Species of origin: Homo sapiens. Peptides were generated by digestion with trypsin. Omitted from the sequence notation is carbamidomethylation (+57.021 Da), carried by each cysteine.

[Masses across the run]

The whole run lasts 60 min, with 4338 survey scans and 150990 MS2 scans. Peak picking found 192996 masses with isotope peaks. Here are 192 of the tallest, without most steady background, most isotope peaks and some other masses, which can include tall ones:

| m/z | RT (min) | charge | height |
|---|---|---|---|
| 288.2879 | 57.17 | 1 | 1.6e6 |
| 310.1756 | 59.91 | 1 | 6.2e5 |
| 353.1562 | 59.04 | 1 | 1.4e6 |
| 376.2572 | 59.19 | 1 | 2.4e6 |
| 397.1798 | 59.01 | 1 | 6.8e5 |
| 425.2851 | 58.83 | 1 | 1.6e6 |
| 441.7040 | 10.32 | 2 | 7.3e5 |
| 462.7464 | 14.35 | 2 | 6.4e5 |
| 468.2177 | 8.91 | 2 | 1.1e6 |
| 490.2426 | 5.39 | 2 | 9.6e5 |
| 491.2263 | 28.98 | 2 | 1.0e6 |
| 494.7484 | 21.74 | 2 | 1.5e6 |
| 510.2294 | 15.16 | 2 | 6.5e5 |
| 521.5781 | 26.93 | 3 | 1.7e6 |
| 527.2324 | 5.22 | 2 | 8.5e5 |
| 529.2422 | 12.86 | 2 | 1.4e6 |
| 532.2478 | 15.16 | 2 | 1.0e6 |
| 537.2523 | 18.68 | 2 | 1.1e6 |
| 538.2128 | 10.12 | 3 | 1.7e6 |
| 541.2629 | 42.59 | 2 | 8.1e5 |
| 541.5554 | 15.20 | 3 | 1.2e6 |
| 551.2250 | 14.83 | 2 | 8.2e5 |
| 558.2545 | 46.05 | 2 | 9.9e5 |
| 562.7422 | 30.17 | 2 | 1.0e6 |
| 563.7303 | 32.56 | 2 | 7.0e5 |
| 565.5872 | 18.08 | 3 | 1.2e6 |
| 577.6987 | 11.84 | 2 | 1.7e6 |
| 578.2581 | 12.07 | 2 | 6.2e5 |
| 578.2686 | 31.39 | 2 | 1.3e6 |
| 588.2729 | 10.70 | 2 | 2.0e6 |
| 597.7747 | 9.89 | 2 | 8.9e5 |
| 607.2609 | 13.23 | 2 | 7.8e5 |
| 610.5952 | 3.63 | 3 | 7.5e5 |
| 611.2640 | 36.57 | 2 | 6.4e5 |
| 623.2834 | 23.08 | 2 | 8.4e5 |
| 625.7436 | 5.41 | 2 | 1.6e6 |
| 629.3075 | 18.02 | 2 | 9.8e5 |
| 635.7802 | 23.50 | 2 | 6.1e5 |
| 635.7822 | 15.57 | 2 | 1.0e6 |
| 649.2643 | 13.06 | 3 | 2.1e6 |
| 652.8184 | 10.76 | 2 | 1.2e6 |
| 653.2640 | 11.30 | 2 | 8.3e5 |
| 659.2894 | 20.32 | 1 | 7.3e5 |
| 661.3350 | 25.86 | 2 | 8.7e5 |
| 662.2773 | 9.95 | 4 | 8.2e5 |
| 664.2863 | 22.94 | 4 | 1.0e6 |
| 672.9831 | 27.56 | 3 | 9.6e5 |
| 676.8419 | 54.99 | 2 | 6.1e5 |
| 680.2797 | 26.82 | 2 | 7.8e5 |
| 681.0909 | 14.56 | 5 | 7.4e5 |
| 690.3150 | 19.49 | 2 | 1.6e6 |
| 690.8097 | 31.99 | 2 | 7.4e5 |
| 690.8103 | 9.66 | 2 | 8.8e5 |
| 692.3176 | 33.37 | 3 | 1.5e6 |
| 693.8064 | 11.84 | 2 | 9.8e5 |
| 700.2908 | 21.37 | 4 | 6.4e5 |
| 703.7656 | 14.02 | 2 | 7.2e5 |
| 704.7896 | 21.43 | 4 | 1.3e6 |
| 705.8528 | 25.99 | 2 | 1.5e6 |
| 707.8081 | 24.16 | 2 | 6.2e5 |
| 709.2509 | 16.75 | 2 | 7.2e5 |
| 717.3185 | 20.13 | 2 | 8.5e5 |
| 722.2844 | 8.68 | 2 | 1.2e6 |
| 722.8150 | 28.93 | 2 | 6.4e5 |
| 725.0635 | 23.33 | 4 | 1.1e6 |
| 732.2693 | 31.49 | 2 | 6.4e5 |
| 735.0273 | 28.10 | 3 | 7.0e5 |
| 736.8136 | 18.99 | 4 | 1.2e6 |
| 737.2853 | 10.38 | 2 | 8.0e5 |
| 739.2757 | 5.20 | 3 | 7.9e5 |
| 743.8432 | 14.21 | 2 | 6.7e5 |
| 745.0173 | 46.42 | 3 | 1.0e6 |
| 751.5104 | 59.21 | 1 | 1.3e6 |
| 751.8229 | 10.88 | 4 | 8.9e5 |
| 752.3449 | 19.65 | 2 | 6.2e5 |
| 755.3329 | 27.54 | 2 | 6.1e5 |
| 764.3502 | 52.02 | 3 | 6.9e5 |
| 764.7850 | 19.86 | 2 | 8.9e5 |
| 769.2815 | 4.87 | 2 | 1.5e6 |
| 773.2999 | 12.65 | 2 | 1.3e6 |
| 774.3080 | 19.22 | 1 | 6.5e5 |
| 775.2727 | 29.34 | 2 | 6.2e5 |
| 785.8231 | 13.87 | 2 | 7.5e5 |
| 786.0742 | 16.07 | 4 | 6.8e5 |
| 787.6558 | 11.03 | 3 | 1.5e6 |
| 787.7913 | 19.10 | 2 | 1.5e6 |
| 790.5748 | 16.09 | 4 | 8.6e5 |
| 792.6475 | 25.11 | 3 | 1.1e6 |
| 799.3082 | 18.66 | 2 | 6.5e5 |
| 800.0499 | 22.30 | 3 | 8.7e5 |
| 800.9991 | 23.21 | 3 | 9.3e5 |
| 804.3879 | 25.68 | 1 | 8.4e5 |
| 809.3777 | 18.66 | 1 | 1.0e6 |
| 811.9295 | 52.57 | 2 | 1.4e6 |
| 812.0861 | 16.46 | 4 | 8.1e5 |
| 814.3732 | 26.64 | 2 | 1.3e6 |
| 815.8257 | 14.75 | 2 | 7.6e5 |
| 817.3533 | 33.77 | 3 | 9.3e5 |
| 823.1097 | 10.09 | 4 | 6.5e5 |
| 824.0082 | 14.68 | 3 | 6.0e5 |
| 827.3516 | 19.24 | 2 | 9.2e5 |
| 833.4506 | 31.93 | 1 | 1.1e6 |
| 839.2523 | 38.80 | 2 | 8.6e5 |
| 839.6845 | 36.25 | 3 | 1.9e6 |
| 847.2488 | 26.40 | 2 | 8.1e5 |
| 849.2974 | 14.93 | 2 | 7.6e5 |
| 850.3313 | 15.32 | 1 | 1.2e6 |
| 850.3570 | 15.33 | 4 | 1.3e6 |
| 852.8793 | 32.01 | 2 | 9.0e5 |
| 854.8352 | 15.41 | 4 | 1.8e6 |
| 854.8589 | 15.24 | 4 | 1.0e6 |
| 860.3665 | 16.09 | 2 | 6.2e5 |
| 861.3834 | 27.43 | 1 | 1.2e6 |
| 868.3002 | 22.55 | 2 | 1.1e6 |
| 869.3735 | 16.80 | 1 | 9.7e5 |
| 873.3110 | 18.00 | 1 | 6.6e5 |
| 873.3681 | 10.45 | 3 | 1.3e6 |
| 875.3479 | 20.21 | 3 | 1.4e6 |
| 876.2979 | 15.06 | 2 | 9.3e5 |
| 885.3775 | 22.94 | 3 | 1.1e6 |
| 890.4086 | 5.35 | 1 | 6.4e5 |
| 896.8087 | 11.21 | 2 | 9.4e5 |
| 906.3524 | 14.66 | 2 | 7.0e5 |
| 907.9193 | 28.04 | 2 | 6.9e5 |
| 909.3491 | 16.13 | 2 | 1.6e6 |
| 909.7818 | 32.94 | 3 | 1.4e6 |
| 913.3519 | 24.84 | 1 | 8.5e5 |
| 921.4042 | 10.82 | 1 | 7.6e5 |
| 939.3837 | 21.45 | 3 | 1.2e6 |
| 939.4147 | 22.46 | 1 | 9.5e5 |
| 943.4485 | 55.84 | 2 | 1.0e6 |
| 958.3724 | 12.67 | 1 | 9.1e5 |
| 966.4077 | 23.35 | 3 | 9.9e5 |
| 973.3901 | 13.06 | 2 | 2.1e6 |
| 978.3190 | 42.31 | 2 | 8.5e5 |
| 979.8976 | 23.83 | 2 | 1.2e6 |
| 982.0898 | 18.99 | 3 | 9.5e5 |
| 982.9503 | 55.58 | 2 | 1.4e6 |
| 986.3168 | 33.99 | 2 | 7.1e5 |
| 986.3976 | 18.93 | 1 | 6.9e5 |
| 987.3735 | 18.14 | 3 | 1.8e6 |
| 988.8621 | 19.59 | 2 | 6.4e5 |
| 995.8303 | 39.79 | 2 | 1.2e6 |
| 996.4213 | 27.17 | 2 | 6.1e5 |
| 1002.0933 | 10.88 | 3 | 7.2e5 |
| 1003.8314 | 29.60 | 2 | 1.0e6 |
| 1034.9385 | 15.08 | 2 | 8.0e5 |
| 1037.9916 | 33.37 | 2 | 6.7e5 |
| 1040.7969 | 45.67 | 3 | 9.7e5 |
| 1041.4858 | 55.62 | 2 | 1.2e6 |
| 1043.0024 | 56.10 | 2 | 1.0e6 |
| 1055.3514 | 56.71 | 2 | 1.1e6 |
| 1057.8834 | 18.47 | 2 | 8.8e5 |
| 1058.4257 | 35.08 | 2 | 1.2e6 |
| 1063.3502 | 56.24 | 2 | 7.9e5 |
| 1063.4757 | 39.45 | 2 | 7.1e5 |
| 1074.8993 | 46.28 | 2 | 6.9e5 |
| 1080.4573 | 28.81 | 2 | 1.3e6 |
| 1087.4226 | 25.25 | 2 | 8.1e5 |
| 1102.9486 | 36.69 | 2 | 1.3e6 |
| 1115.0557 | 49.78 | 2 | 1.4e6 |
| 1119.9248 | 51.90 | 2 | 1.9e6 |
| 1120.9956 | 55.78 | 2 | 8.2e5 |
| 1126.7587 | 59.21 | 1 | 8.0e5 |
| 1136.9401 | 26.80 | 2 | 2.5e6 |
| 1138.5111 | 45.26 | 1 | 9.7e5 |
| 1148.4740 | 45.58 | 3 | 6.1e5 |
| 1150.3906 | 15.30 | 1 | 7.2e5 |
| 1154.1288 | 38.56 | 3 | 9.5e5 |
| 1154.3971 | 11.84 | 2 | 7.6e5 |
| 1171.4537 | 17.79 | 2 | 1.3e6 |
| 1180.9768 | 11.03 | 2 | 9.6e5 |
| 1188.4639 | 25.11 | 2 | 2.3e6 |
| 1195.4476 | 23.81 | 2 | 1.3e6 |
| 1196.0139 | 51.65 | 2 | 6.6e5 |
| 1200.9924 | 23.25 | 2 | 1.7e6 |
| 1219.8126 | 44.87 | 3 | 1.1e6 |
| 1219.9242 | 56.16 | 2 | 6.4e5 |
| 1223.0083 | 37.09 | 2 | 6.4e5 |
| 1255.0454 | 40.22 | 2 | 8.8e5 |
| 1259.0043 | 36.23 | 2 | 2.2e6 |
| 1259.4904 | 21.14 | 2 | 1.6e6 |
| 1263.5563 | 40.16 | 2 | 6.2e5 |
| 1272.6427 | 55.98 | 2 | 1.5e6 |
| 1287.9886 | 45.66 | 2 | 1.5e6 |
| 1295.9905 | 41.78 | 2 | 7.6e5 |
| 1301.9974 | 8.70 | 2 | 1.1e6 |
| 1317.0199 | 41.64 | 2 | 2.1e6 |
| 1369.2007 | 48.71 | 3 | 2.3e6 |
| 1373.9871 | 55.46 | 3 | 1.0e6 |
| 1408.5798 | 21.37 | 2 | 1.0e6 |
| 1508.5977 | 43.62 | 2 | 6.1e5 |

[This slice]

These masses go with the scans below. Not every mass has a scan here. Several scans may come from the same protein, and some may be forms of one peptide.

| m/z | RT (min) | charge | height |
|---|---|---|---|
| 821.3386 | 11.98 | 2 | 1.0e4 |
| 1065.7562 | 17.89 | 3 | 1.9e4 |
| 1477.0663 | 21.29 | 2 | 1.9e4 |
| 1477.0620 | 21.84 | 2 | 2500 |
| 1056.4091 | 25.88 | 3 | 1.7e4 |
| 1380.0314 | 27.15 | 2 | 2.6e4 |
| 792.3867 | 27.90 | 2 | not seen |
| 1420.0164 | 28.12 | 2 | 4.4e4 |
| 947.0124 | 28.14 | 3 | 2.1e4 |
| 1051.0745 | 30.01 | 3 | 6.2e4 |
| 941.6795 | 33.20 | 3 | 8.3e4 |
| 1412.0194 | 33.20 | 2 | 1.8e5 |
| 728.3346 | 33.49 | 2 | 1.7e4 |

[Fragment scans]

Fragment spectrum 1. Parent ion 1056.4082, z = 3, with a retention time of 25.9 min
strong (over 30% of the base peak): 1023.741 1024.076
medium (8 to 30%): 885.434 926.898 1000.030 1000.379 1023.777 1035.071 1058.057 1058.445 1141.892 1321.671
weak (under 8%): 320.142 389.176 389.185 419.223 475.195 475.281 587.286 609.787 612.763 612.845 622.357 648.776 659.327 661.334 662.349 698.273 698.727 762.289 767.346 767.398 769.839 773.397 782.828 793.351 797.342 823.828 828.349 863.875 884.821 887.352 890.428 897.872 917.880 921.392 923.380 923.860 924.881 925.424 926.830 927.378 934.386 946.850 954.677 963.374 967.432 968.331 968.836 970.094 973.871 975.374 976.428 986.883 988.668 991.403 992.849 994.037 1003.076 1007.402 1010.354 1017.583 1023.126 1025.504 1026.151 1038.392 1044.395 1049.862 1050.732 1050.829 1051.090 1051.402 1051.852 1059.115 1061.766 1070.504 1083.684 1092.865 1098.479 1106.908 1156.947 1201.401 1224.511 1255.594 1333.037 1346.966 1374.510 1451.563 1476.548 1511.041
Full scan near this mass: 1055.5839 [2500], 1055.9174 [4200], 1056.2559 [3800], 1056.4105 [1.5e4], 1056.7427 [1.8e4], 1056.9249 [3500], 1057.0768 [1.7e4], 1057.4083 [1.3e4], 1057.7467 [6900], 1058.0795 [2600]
Interpretation: GLM(+15.99)AGGRPEGQYS(+79.97)EDEDT(+79.97)DTDEYKEAK (prob. 0.60); or GLM(+15.99)AGGRPEGQY(+79.97)SEDEDT(+79.97)DTDEYKEAK (prob. 0.15); or GLM(+15.99)AGGRPEGQYS(+79.97)EDEDTDT(+79.97)DEYKEAK (prob. 0.10); or something unlisted (prob. 0.15)
From: Chaperone Ric-8A (RIC8A, Q9NPQ8)
Fragment annotation, taking the likeliest candidate: 389.185 -> b(4)+, 475.281 -> y(4)+, 648.776 -> y(11)-H3PO4++, 659.327 -> b(7)+, 762.289 -> y(12)++, 767.398 -> y(6)+, 885.434 -> b(9)+, 887.352 -> b(16)++, 925.424 -> b(10)-NH3+, 1000.379 -> y(16)-H3PO4++, 1023.741 -> parent-H3PO4+++, 1024.076 -> parent-H3PO4+++ isotope, 1035.071 -> parent-CH4SO+++, 1050.732 -> parent-NH3+++, 1070.504 -> b(11)+, 1092.865 -> b(19)++, 1098.479 -> y(9)+, 1141.892 -> y(18)++, 1346.966 -> b(23)++, 1511.041 -> b(26)++

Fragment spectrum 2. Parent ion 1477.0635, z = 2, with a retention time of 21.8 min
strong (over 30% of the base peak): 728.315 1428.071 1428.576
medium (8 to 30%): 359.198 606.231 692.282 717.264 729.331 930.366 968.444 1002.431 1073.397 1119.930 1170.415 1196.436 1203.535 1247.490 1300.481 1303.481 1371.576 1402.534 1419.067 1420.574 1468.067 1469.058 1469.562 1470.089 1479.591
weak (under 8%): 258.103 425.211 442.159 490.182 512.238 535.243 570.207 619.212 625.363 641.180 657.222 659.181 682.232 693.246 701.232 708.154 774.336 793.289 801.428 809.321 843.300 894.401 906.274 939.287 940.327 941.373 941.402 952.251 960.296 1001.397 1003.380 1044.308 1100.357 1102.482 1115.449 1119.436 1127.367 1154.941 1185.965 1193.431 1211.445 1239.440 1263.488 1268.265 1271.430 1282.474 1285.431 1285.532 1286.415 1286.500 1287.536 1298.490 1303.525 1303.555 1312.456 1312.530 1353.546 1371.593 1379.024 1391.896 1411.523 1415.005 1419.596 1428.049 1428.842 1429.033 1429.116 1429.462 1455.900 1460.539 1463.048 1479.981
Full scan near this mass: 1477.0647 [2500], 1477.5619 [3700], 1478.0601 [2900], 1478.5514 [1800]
Interpretation: DQSEQETS(+79.97)DADQHVTSNASDSESSYR (prob. 0.65); or DQSEQET(+79.97)SDADQHVTSNASDSESSYR (prob. 0.15); or something unlisted (prob. 0.20)
From: Isoform 2 of Disks large homolog 1 (DLG1, Q12959-2), if the peptide is right
Fragment annotation, taking the likeliest candidate: 425.211 -> y(3)+, 442.159 -> b(4)-H2O+, 512.238 -> y(4)+, 570.207 -> b(5)-H2O+, 717.264 -> b(6)+, 728.315 -> y(6)+, 930.366 -> y(8)+, 1001.397 -> y(9)+, 1003.380 -> b(18)-H2O++, 1073.397 -> b(10)-H3PO4+, 1100.357 -> b(9)+, 1115.449 -> y(10)+, 1247.490 -> y(22)++, 1285.532 -> y(12)-H2O+, 1286.415 -> b(11)+, 1286.500 -> y(12)-NH3+, 1303.481 -> y(23)-NH3++, 1303.555 -> y(12)+, 1428.071 -> parent-H3PO4++, 1428.576 -> parent-H3PO4++ isotope, 1468.067 -> parent-H2O++

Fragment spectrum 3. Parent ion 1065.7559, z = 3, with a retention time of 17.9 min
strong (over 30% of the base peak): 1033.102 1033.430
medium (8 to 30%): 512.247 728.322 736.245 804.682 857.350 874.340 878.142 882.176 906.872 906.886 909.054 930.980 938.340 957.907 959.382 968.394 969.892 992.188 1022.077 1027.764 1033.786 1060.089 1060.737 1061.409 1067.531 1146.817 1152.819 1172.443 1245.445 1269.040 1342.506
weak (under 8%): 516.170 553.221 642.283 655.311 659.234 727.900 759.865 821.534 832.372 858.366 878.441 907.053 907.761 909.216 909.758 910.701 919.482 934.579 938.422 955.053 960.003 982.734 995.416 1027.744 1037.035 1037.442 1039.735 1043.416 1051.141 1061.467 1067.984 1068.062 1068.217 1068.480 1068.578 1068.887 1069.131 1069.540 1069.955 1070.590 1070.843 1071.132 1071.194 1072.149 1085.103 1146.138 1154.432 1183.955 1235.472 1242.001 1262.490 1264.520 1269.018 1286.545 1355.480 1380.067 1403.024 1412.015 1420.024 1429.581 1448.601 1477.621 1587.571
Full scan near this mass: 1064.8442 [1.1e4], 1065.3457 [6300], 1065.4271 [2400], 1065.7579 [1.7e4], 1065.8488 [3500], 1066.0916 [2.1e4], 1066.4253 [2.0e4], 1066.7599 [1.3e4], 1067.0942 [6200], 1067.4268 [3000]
Interpretation: NKDQSEQETSDADQHVTSNAS(+79.97)DSESSYR (prob. 0.60); or NKDQSEQETSDADQHVTS(+79.97)NASDSESSYR (prob. 0.25); or NKDQSEQETSDADQHVT(+79.97)SNASDSESSYR (prob. 0.05)
From: Isoform 2 of Disks large homolog 1 (DLG1, Q12959-2)
Fragment annotation, taking the likeliest candidate: 512.247 -> y(4)+, 728.322 -> y(6)+, 857.350 -> b(15)++, 874.340 -> y(15)++, 906.886 -> b(16)++, 1027.744 -> y(27)+++, 1033.102 -> parent-H3PO4+++, 1033.430 -> parent-H3PO4+++ isotope, 1043.416 -> b(9)-NH3+, 1060.089 -> parent-NH3+++, 1069.955 -> y(20)-H3PO4++, 1262.490 -> b(11)+, 1342.506 -> b(24)++, 1448.601 -> b(13)+

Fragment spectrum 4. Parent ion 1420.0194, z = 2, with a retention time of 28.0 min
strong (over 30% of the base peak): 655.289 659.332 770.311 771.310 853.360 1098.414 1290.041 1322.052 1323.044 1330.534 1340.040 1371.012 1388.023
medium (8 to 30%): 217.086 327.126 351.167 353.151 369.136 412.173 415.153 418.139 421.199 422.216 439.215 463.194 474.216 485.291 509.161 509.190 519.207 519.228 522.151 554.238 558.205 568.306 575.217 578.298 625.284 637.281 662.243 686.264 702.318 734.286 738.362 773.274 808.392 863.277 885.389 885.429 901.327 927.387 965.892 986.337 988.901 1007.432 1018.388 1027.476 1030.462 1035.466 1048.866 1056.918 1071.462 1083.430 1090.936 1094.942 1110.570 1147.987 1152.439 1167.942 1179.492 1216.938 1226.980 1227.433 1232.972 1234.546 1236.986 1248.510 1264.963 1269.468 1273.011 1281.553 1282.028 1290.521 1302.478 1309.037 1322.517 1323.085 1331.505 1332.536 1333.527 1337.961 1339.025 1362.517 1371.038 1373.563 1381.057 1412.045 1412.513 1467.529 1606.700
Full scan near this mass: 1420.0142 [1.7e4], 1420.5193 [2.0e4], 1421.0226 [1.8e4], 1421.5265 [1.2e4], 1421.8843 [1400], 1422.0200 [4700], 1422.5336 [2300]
Interpretation: GLM(+15.99)AGGRPEGQYS(+79.97)EDEDT(+79.97)DTDEYK (prob. 0.60); or GLM(+15.99)AGGRPEGQY(+79.97)SEDEDT(+79.97)DTDEYK (prob. 0.15); or GLM(+15.99)AGGRPEGQY(+79.97)S(+79.97)EDEDTDTDEYK (prob. 0.15)
From: Chaperone Ric-8A (RIC8A, Q9NPQ8)
Fragment annotation, taking the likeliest candidate: 421.199 -> y(3)-H2O+, 439.215 -> y(3)+, 554.238 -> y(4)+, 637.281 -> y(5)-H2O+, 655.289 -> y(5)+, 659.332 -> b(7)+, 738.362 -> b(8)-H2O+, 770.311 -> y(6)+, 853.360 -> y(7)-H3PO4+, 885.429 -> b(9)+, 1216.938 -> y(20)-H2O++, 1337.961 -> b(23)-H2O++, 1371.038 -> parent-H3PO4++

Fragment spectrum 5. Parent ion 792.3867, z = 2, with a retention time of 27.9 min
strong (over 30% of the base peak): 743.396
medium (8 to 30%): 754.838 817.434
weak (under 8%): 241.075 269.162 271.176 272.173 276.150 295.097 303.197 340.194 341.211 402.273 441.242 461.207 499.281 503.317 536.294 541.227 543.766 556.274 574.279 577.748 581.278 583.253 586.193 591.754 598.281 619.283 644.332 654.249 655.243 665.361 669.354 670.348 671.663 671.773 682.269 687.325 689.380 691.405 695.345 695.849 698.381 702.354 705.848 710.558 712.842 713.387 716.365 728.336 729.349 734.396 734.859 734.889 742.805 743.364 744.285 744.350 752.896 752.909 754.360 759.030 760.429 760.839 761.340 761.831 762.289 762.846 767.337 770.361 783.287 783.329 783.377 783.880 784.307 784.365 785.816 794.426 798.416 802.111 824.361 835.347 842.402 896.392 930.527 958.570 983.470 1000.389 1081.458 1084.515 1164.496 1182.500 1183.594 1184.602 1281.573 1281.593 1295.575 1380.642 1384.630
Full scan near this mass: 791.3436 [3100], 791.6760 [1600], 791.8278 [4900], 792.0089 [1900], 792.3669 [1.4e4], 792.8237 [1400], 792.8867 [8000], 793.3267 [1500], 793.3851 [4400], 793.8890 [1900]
Interpretation: KAAS(+79.97)TDLGAGETVVGK (prob. 0.55); or KAAST(+79.97)DLGAGETVVGK (prob. 0.40)
From: R3H domain-containing protein 1 (R3HDM1, Q15032)
Fragment annotation, taking the likeliest candidate: 271.176 -> b(3)+, 303.197 -> y(3)+, 340.194 -> b(4)-H3PO4+, 402.273 -> y(4)+, 441.242 -> b(5)-H3PO4+, 503.317 -> y(5)+, 541.227 -> b(11)++, 556.274 -> b(6)-H3PO4+, 591.754 -> b(12)++, 654.249 -> b(6)+, 669.354 -> b(7)-H3PO4+, 670.348 -> b(15)-H3PO4++, 689.380 -> y(7)+, 728.336 -> y(15)++, 743.396 -> parent-H3PO4++, 760.429 -> y(8)+, 767.337 -> b(7)+, 783.377 -> parent-H2O++, 783.880 -> parent-NH3++, 817.434 -> y(9)+, 824.361 -> b(8)+, 930.527 -> y(10)+, 983.470 -> b(11)-H3PO4+, 1081.458 -> b(11)+, 1084.515 -> b(12)-H3PO4+, 1164.496 -> b(12)-H2O+, 1182.500 -> b(12)+, 1183.594 -> b(13)-H3PO4+, 1184.602 -> b(13)-H3PO4+ isotope, 1281.573 -> b(13)+, 1295.575 -> y(13)-H2O+, 1380.642 -> b(14)+, 1384.630 -> y(14)+

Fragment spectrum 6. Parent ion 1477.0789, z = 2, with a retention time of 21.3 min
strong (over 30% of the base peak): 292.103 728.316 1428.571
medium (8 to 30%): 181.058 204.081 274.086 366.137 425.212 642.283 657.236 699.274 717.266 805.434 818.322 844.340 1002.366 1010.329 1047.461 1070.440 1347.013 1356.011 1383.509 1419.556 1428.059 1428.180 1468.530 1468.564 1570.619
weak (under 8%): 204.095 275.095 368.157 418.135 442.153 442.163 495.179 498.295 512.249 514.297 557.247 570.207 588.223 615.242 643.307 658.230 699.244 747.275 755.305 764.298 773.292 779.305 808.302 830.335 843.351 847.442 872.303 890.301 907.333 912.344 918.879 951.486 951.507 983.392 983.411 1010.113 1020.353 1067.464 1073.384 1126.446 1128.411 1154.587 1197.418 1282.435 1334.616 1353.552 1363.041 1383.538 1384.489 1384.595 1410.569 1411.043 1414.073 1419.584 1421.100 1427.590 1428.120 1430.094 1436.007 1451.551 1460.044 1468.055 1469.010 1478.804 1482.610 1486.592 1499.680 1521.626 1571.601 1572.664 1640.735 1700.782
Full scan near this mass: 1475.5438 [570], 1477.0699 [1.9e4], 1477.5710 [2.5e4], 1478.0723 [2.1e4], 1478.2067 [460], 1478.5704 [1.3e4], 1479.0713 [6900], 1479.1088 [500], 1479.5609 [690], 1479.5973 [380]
Interpretation: DQSEQETSDADQHVTSNAS(+79.97)DSESSYR (prob. 0.65); or DQSEQETSDADQHVTS(+79.97)NASDSESSYR (prob. 0.25); or DQSEQETSDADQHVT(+79.97)SNASDSESSYR (prob. 0.05)
From: Isoform 2 of Disks large homolog 1 (DLG1, Q12959-2)
Fragment annotation, taking the likeliest candidate: 425.212 -> y(3)+, 442.153 -> b(4)-H2O+, 512.249 -> y(4)+, 570.207 -> b(5)-H2O+, 588.223 -> b(5)+, 699.244 -> b(6)-H2O+, 717.266 -> b(6)+, 728.316 -> y(6)+, 818.322 -> b(7)+, 843.351 -> y(7)+, 983.411 -> y(9)-H3PO4+, 1002.366 -> b(9)-H2O+, 1010.329 -> y(8)+, 1073.384 -> b(10)-H2O+, 1282.435 -> y(11)+, 1347.013 -> y(24)-NH3++, 1383.509 -> y(12)+, 1384.595 -> y(13)-H3PO4+, 1410.569 -> y(25)-H2O++, 1411.043 -> y(25)-NH3++, 1419.556 -> y(25)++, 1428.059 -> parent-H3PO4++, 1468.055 -> parent-H2O++, 1468.564 -> parent-NH3++, 1570.619 -> b(14)+

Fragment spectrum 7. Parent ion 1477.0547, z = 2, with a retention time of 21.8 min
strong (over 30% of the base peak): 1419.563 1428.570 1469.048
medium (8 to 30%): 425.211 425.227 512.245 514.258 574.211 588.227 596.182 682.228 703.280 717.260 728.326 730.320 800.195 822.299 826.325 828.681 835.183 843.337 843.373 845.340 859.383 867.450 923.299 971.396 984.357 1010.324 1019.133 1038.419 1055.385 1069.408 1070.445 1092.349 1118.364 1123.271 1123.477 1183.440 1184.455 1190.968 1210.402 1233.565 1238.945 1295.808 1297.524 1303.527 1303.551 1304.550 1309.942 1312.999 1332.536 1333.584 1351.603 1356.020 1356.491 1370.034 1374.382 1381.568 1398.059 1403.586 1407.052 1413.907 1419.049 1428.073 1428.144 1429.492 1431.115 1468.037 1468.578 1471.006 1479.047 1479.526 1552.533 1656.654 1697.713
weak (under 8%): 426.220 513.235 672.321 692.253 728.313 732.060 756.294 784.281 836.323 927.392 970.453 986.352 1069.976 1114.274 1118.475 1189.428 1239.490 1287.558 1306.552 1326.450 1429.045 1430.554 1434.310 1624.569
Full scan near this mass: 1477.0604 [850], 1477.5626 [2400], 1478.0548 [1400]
Interpretation: DQSEQETS(+79.97)DADQHVTSNASDSESSYR (prob. 0.65); or DQSEQET(+79.97)SDADQHVTSNASDSESSYR (prob. 0.20); or something unlisted (prob. 0.15)
From: Isoform 2 of Disks large homolog 1 (DLG1, Q12959-2)
Fragment annotation, taking the likeliest candidate: 425.211 -> y(3)+, 512.245 -> y(4)+, 588.227 -> b(5)+, 717.260 -> b(6)+, 728.326 -> y(6)+, 826.325 -> y(7)-NH3+, 843.337 -> y(7)+, 927.392 -> y(17)++, 1183.440 -> y(21)++, 1303.551 -> y(12)+, 1304.550 -> y(12)+ isotope, 1306.552 -> y(24)-H3PO4++, 1419.563 -> y(25)++, 1428.073 -> parent-H3PO4++, 1468.037 -> parent-H2O++, 1468.578 -> parent-NH3++

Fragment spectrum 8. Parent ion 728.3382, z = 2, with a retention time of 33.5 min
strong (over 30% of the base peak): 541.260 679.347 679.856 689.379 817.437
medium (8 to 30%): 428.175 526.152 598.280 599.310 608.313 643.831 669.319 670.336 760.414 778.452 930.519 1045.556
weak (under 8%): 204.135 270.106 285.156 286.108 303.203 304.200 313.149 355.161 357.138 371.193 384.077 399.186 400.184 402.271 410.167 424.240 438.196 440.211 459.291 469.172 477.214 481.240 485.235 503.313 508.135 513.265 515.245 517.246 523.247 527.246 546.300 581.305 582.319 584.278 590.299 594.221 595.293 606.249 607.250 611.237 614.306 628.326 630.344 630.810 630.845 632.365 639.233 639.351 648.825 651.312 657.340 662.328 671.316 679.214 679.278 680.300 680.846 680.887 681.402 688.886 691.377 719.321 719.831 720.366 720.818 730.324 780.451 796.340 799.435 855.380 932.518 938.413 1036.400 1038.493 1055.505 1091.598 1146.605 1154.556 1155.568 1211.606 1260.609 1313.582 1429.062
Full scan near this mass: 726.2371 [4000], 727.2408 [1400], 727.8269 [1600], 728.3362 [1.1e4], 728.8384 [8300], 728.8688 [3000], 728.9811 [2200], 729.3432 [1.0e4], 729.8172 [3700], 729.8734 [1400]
Interpretation: AAS(+79.97)TDLGAGETVVGK (prob. 0.95)
From: R3H domain-containing protein 1 (R3HDM1, Q15032)
Fragment annotation: 204.135 -> y(2)+, 303.203 -> y(3)+, 313.149 -> b(4)-H3PO4+, 384.077 -> int(S(+79.97)TD), 402.271 -> y(4)+, 428.175 -> b(5)-H3PO4+, 503.313 -> y(5)+, 508.135 -> b(5)-H2O+, 526.152 -> b(5)+, 541.260 -> b(6)-H3PO4+, 598.280 -> b(7)-H3PO4+, 608.313 -> y(13)-H3PO4++, 611.237 -> a(6)+, 632.365 -> y(6)+, 639.233 -> b(6)+, 643.831 -> y(14)-H3PO4++, 669.319 -> b(8)-H3PO4+, 679.347 -> parent-H3PO4++, 689.379 -> y(7)+, 719.321 -> parent-H2O++, 719.831 -> parent-NH3++, 760.414 -> y(8)+, 799.435 -> y(9)-H2O+, 817.437 -> y(9)+, 855.380 -> b(10)-H3PO4+, 930.519 -> y(10)+, 1036.400 -> b(11)-H2O+, 1045.556 -> y(11)+, 1055.505 -> b(12)-H3PO4+, 1146.605 -> y(12)+, 1154.556 -> b(13)-H3PO4+, 1155.568 -> b(13)-H3PO4+ isotope, 1211.606 -> b(14)-H3PO4+, 1313.582 -> y(13)+

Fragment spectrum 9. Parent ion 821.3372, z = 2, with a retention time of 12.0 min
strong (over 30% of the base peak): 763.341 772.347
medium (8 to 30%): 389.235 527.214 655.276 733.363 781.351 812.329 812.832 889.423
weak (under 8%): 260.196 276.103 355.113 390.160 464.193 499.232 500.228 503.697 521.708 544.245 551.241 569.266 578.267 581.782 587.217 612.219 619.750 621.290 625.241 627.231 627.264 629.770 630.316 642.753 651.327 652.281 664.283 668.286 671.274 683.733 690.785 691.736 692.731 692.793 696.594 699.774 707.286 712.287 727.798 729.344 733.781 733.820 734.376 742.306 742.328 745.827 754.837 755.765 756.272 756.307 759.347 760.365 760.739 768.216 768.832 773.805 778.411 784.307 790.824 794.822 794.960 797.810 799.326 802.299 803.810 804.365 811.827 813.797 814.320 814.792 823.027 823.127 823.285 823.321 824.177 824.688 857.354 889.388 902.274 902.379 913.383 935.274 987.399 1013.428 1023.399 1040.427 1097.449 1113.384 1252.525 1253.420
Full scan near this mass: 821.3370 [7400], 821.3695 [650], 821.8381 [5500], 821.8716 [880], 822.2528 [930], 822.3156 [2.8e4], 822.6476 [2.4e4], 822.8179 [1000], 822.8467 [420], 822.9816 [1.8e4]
Interpretation: STNSHQSS(+79.97)TENELK (prob. 0.90)
From: R3H domain-containing protein 1 (R3HDM1, Q15032)
Fragment annotation: 260.196 -> y(2)+, 389.235 -> y(3)+, 390.160 -> b(4)+, 527.214 -> b(5)+, 621.290 -> y(11)-H3PO4++, 627.231 -> b(11)++, 642.753 -> b(12)-H3PO4++, 655.276 -> b(6)+, 691.736 -> b(12)++, 733.363 -> y(6)+, 742.306 -> b(7)+, 768.832 -> y(13)-H2O++, 772.347 -> parent-H3PO4++, 812.329 -> parent-H2O++, 812.832 -> parent-NH3++, 889.423 -> y(8)-H3PO4+, 987.399 -> y(8)+, 1097.449 -> y(9)-H2O+, 1252.525 -> y(10)+, 1253.420 -> b(11)+

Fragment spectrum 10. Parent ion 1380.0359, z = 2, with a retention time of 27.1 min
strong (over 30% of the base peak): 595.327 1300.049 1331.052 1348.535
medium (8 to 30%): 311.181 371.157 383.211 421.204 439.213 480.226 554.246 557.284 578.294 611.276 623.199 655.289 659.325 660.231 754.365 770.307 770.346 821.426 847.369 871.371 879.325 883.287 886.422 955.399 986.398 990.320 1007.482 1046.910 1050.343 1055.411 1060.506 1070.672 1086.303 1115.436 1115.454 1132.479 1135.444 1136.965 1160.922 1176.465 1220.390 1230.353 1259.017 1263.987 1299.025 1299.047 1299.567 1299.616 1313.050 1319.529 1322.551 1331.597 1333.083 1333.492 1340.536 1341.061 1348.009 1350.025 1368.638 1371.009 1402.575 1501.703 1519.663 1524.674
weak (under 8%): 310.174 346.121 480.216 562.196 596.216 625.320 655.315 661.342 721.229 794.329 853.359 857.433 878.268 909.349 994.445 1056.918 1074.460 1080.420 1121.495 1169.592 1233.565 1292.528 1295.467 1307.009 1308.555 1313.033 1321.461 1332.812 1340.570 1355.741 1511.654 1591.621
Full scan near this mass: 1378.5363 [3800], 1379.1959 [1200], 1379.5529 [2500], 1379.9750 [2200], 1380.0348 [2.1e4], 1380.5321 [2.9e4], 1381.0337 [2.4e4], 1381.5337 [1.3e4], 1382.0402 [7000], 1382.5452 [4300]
Interpretation: GLM(+15.99)AGGRPEGQYS(+79.97)EDEDTDTDEYK (prob. 0.99)
From: Chaperone Ric-8A (RIC8A, Q9NPQ8)
Fragment annotation: 310.174 -> y(2)+, 311.181 -> int(GRP), 346.121 -> int(EDT), 421.204 -> y(3)-H2O+, 439.213 -> y(3)+, 554.246 -> y(4)+, 595.327 -> b(7)-CH4SO+, 655.289 -> y(5)+, 659.325 -> b(7)+, 770.307 -> y(6)+, 821.426 -> b(9)-CH4SO+, 853.359 -> y(7)-H2O+, 871.371 -> y(7)+, 986.398 -> y(8)+, 1115.436 -> y(9)+, 1136.965 -> y(20)-H3PO4++, 1160.922 -> b(21)++, 1176.465 -> b(22)-H3PO4++, 1233.565 -> b(12)+, 1307.009 -> b(23)++, 1331.052 -> parent-H3PO4++, 1371.009 -> parent-H2O++, 1591.621 -> y(13)-H3PO4+

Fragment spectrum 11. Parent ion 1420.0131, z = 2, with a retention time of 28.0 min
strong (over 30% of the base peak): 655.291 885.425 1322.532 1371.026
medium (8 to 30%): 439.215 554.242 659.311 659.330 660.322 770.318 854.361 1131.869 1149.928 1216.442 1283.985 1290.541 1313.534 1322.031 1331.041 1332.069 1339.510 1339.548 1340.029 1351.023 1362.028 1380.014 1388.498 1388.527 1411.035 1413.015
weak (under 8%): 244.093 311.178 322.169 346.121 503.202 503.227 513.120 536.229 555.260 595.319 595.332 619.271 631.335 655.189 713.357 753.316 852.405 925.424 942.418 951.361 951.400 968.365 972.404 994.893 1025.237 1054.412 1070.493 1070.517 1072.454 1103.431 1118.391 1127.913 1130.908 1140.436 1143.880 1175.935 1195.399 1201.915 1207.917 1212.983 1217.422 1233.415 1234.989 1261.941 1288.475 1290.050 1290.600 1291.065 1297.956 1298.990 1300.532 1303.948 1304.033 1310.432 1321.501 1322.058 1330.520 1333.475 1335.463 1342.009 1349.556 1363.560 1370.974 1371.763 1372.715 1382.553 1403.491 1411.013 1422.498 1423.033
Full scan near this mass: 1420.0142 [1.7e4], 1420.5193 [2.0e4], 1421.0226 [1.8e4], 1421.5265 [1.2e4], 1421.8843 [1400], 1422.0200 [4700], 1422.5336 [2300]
Against scan 10, this peptide measures about 79.95 Da heavier. Recurring here: scan 10's b(7)+, y(3)+, y(4)+, y(5)+ and y(6)+. Shifted by that mass: that scan's b(12)+ to 1313.534, y(9)+ to 1195.399.
Interpretation: GLM(+15.99)AGGRPEGQY(+79.97)SEDEDT(+79.97)DTDEYK (prob. 0.70); or GLM(+15.99)AGGRPEGQY(+79.97)S(+79.97)EDEDTDTDEYK (prob. 0.20)
From: Chaperone Ric-8A (RIC8A, Q9NPQ8)
Fragment annotation, taking the likeliest candidate: 346.121 -> int(TDE), 439.215 -> y(3)+, 503.227 -> b(6)+, 513.120 -> int(DT(+79.97)DT), 536.229 -> y(4)-H2O+, 554.242 -> y(4)+, 595.332 -> b(7)-CH4SO+, 631.335 -> a(7)+, 655.291 -> y(5)+, 659.330 -> b(7)+, 770.318 -> y(6)+, 885.425 -> b(9)+, 925.424 -> b(10)-NH3+, 968.365 -> y(8)-H3PO4+, 1070.493 -> b(11)+, 1195.399 -> y(9)+, 1216.442 -> b(22)-H3PO4++, 1217.422 -> y(20)-NH3++, 1297.956 -> b(23)-H3PO4++, 1310.432 -> y(10)+, 1313.534 -> b(12)+, 1371.026 -> parent-H3PO4++, 1382.553 -> b(13)-H2O+, 1411.013 -> parent-H2O++

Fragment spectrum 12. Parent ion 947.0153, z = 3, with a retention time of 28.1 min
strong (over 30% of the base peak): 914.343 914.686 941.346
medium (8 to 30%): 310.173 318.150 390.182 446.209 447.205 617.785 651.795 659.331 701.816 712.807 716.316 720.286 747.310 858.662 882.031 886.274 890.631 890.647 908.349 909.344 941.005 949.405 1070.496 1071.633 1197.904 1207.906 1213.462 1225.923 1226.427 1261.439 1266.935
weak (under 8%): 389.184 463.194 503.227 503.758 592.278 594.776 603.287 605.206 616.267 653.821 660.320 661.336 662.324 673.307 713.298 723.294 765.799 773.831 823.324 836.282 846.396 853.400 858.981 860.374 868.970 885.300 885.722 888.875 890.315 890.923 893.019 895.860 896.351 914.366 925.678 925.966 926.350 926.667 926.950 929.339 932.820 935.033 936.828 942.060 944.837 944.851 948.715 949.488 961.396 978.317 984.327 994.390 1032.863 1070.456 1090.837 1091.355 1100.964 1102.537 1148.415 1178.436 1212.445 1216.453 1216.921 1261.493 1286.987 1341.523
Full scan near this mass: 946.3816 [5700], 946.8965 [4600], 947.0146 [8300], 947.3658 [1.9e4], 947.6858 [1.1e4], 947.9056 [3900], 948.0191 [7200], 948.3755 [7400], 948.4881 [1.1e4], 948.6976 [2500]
Interpretation: GLM(+15.99)AGGRPEGQYS(+79.97)EDEDT(+79.97)DTDEYK (prob. 0.55); or GLM(+15.99)AGGRPEGQYS(+79.97)EDEDTDT(+79.97)DEYK (prob. 0.30)
From: Chaperone Ric-8A (RIC8A, Q9NPQ8)
Fragment annotation, taking the likeliest candidate: 310.173 -> y(2)+, 318.150 -> b(3)+, 389.184 -> b(4)+, 446.209 -> b(5)+, 503.227 -> b(6)+, 651.795 -> b(13)-H3PO4++, 659.331 -> b(7)+, 716.316 -> b(14)-H3PO4++, 773.831 -> b(15)-H3PO4++, 836.282 -> y(13)-H3PO4++, 895.860 -> b(17)-H3PO4++, 914.366 -> parent-H3PO4+++, 925.678 -> parent-CH4SO+++, 941.005 -> parent-H2O+++, 941.346 -> parent-NH3+++, 944.851 -> b(17)++, 1070.496 -> b(11)+, 1090.837 -> y(17)++, 1148.415 -> y(19)-H3PO4++, 1212.445 -> y(10)-H3PO4+, 1216.453 -> b(22)-H3PO4++, 1216.921 -> y(20)-H2O++, 1225.923 -> y(20)++, 1226.427 -> y(20)++ isotope, 1261.439 -> y(21)++

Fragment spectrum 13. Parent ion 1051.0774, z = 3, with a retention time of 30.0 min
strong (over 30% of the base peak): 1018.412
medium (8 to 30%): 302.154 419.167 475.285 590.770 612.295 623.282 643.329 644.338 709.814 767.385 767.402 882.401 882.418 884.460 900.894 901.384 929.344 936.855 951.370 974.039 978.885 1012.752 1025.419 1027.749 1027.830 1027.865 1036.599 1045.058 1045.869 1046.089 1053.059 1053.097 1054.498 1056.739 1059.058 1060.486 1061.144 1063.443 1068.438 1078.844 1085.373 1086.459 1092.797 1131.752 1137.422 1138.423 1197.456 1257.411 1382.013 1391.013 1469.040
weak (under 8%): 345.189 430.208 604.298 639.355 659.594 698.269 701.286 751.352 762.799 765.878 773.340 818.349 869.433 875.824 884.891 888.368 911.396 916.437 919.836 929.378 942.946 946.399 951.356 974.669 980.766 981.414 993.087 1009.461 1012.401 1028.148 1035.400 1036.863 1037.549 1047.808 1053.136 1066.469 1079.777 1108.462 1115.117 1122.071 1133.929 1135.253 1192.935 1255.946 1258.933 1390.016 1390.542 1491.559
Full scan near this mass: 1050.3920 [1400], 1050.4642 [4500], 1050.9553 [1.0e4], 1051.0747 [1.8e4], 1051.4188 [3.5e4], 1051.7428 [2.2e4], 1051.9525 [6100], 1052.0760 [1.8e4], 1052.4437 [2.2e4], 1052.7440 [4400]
Interpretation: GLMAGGRPEGQYS(+79.97)EDEDTDT(+79.97)DEYKEAK (prob. 0.40); or GLMAGGRPEGQY(+79.97)SEDEDTDT(+79.97)DEYKEAK (prob. 0.25); or GLMAGGRPEGQYS(+79.97)EDEDT(+79.97)DTDEYKEAK (prob. 0.05); or something unlisted (prob. 0.30)
From: Chaperone Ric-8A (RIC8A, Q9NPQ8), if the peptide is right
Fragment annotation, taking the likeliest candidate: 302.154 -> b(3)+, 430.208 -> b(5)+, 475.285 -> y(4)+, 643.329 -> b(7)+, 767.385 -> y(6)+, 869.433 -> b(9)+, 875.824 -> y(14)-NH3++, 882.418 -> y(7)+, 936.855 -> b(17)++, 978.885 -> b(18)-NH3++, 1018.412 -> parent-H3PO4+++, 1045.058 -> parent-H2O+++, 1054.498 -> b(11)+, 1063.443 -> y(8)+, 1192.935 -> b(21)++, 1390.016 -> y(23)++

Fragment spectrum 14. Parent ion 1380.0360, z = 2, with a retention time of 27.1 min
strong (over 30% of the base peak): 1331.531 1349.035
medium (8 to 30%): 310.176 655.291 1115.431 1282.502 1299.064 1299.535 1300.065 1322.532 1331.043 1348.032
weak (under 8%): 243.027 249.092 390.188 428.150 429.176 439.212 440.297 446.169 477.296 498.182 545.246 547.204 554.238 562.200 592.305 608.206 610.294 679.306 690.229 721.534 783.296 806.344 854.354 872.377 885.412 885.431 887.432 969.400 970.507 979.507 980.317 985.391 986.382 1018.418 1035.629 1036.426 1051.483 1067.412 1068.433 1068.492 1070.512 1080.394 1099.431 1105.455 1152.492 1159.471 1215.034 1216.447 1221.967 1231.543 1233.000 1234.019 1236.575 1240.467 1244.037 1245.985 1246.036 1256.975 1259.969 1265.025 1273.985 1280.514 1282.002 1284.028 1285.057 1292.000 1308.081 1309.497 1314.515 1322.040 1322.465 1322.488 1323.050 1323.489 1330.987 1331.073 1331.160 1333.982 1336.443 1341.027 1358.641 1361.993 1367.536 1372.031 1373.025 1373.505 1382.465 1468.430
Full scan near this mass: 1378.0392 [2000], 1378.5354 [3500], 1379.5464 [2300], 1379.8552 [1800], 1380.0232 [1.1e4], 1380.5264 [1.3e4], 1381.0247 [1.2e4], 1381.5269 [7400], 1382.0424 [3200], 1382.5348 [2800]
The same precursor as scan 10 and at about the same time. The peaks in common include that scan's y(2)+, y(3)+, y(4)+, y(5)+, y(8)+ and y(9)+.
Interpretation: GLM(+15.99)AGGRPEGQYS(+79.97)EDEDTDTDEYK (prob. 0.85); or something unlisted (prob. 0.15)
From: Chaperone Ric-8A (RIC8A, Q9NPQ8)
Fragment annotation: 310.176 -> y(2)+, 439.212 -> y(3)+, 554.238 -> y(4)+, 655.291 -> y(5)+, 854.354 -> y(7)-NH3+, 885.431 -> b(9)+, 986.382 -> y(8)+, 1070.512 -> b(11)+, 1115.431 -> y(9)+, 1216.447 -> b(22)-H2O++, 1245.985 -> y(22)-H3PO4++, 1331.043 -> parent-H3PO4++, 1348.032 -> parent-CH4SO++

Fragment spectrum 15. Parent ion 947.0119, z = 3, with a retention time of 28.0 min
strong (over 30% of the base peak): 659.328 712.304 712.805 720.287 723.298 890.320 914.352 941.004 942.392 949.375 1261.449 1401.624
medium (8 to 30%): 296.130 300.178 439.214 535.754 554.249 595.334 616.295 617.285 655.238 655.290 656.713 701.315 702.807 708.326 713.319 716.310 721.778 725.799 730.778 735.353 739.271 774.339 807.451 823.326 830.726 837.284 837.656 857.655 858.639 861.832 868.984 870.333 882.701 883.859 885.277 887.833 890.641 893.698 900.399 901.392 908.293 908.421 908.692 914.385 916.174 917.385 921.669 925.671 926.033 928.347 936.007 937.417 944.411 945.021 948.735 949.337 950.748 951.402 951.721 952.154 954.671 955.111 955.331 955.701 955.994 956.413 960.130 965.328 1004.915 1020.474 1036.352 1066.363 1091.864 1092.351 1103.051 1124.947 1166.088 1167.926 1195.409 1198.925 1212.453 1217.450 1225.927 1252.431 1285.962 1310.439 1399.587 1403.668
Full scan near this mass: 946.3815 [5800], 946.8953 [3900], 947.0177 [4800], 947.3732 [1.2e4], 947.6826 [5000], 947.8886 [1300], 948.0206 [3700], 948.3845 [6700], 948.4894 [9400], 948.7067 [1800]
Against scan 14, this peptide measures about 79.96 Da heavier. Recurring here: that scan's y(3)+, y(4)+ and y(5)+. Moved by the same mass: that scan's y(9)+ to 1195.409.
Interpretation: GLM(+15.99)AGGRPEGQYS(+79.97)EDEDT(+79.97)DTDEYK (prob. 0.85); or GLM(+15.99)AGGRPEGQY(+79.97)SEDEDT(+79.97)DTDEYK (prob. 0.15)
From: Chaperone Ric-8A (RIC8A, Q9NPQ8)
Fragment annotation, taking the likeliest candidate: 439.214 -> y(3)+, 535.754 -> b(11)++, 554.249 -> y(4)+, 595.334 -> b(7)-CH4SO+, 617.285 -> b(12)++, 655.290 -> y(5)+, 659.328 -> b(7)+, 716.310 -> b(14)-H3PO4++, 885.277 -> y(13)++, 914.352 -> parent-H3PO4+++, 941.004 -> parent-H2O+++, 1066.363 -> y(8)+, 1195.409 -> y(9)+, 1212.453 -> y(10)-H3PO4+, 1225.927 -> y(20)++, 1252.431 -> y(21)-H2O++, 1261.449 -> y(21)++, 1285.962 -> y(22)-H3PO4++, 1310.439 -> y(10)+

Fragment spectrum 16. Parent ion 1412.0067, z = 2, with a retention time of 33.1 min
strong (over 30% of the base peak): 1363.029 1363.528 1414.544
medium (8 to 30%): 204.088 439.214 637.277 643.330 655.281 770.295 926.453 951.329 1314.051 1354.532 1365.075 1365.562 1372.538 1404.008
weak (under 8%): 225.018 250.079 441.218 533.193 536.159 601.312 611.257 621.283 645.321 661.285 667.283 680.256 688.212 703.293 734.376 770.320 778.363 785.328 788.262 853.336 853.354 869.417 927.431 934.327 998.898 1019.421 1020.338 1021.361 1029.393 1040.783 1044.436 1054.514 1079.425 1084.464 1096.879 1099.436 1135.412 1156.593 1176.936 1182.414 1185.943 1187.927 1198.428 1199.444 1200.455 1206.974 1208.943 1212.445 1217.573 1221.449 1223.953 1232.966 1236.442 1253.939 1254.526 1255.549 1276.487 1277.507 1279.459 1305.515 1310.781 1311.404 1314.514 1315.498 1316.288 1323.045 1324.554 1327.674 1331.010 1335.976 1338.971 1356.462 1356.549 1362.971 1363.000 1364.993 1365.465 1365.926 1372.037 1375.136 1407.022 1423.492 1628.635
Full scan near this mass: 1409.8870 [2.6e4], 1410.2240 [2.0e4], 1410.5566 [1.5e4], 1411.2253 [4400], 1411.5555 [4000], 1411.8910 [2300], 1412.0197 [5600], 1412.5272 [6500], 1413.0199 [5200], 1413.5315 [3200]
Against scan 10, the neutral mass is about 63.94 Da heavier. Shared peaks include scan 10's y(3)+, y(5)+ and y(6)+. Shifted by that mass, divided by the ion's charge: scan 10's b(23)++ to 1338.971.
Interpretation: GLMAGGRPEGQYS(+79.97)EDEDT(+79.97)DTDEYK (prob. 0.95)
From: Chaperone Ric-8A (RIC8A, Q9NPQ8)
Fragment annotation: 439.214 -> y(3)+, 637.277 -> y(5)-H2O+, 643.330 -> b(7)+, 655.281 -> y(5)+, 770.320 -> y(6)+, 853.354 -> y(7)-H3PO4+, 869.417 -> b(9)+, 926.453 -> b(10)+, 951.329 -> y(7)+, 1054.514 -> b(11)+, 1135.412 -> b(20)++, 1176.936 -> y(20)-H3PO4++, 1212.445 -> y(10)-H3PO4+, 1217.573 -> b(12)+, 1338.971 -> b(23)++, 1363.029 -> parent-H3PO4++, 1363.528 -> parent-H3PO4++ isotope, 1628.635 -> b(15)+

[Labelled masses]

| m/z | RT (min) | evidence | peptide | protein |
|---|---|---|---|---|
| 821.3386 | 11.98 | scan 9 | STNSHQSS(+79.97)TENELK | R3HDM1 |
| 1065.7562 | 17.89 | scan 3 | NKDQSEQETSDADQHVTSNAS(+79.97)DSESSYR (site uncertain) | DLG1 |
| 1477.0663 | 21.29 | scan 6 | DQSEQETSDADQHVTSNAS(+79.97)DSESSYR (site uncertain) | DLG1 |
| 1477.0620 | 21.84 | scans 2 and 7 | DQSEQETS(+79.97)DADQHVTSNASDSESSYR (site uncertain) | DLG1 |
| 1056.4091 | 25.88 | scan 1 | GLM(+15.99)AGGRPEGQYS(+79.97)EDEDT(+79.97)DTDEYKEAK (site uncertain) | RIC8A |
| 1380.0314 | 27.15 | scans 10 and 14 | GLM(+15.99)AGGRPEGQYS(+79.97)EDEDTDTDEYK | RIC8A |
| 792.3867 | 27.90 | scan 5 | KAAS(+79.97)TDLGAGETVVGK (site uncertain) | R3HDM1 |
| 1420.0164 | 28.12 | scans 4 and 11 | GLM(+15.99)AGGRPEGQY(+79.97)SEDEDT(+79.97)DTDEYK (site uncertain) | RIC8A |
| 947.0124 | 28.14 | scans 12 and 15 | GLM(+15.99)AGGRPEGQYS(+79.97)EDEDT(+79.97)DTDEYK (site uncertain) | RIC8A |
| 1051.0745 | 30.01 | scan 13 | GLMAGGRPEGQYS(+79.97)EDEDTDT(+79.97)DEYKEAK (only a guess) | RIC8A, if the peptide is right |
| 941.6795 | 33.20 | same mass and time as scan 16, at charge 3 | GLMAGGRPEGQYS(+79.97)EDEDT(+79.97)DTDEYK | RIC8A |
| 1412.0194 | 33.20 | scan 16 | GLMAGGRPEGQYS(+79.97)EDEDT(+79.97)DTDEYK | RIC8A |
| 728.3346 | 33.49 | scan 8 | AAS(+79.97)TDLGAGETVVGK | R3HDM1 |

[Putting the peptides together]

- Scans 1, 4, 10, 11, 12, 14, 15 and 16: 2 peptides of Chaperone Ric-8A (RIC8A, Q9NPQ8). These scans cover residues 424-450 of its 531 residues. Scan 13 may belong here too.
- Scans 3, 6 and 7: 2 peptides of Isoform 2 of Disks large homolog 1 (DLG1, Q12959-2). These scans cover residues 689-716 of its 926 residues. Scan 2 may belong here too.
- Scans 5, 8 and 9: 3 peptides of R3H domain-containing protein 1 (R3HDM1, Q15032). These scans cover residues 340-353 and 970-985 of its 1099 residues.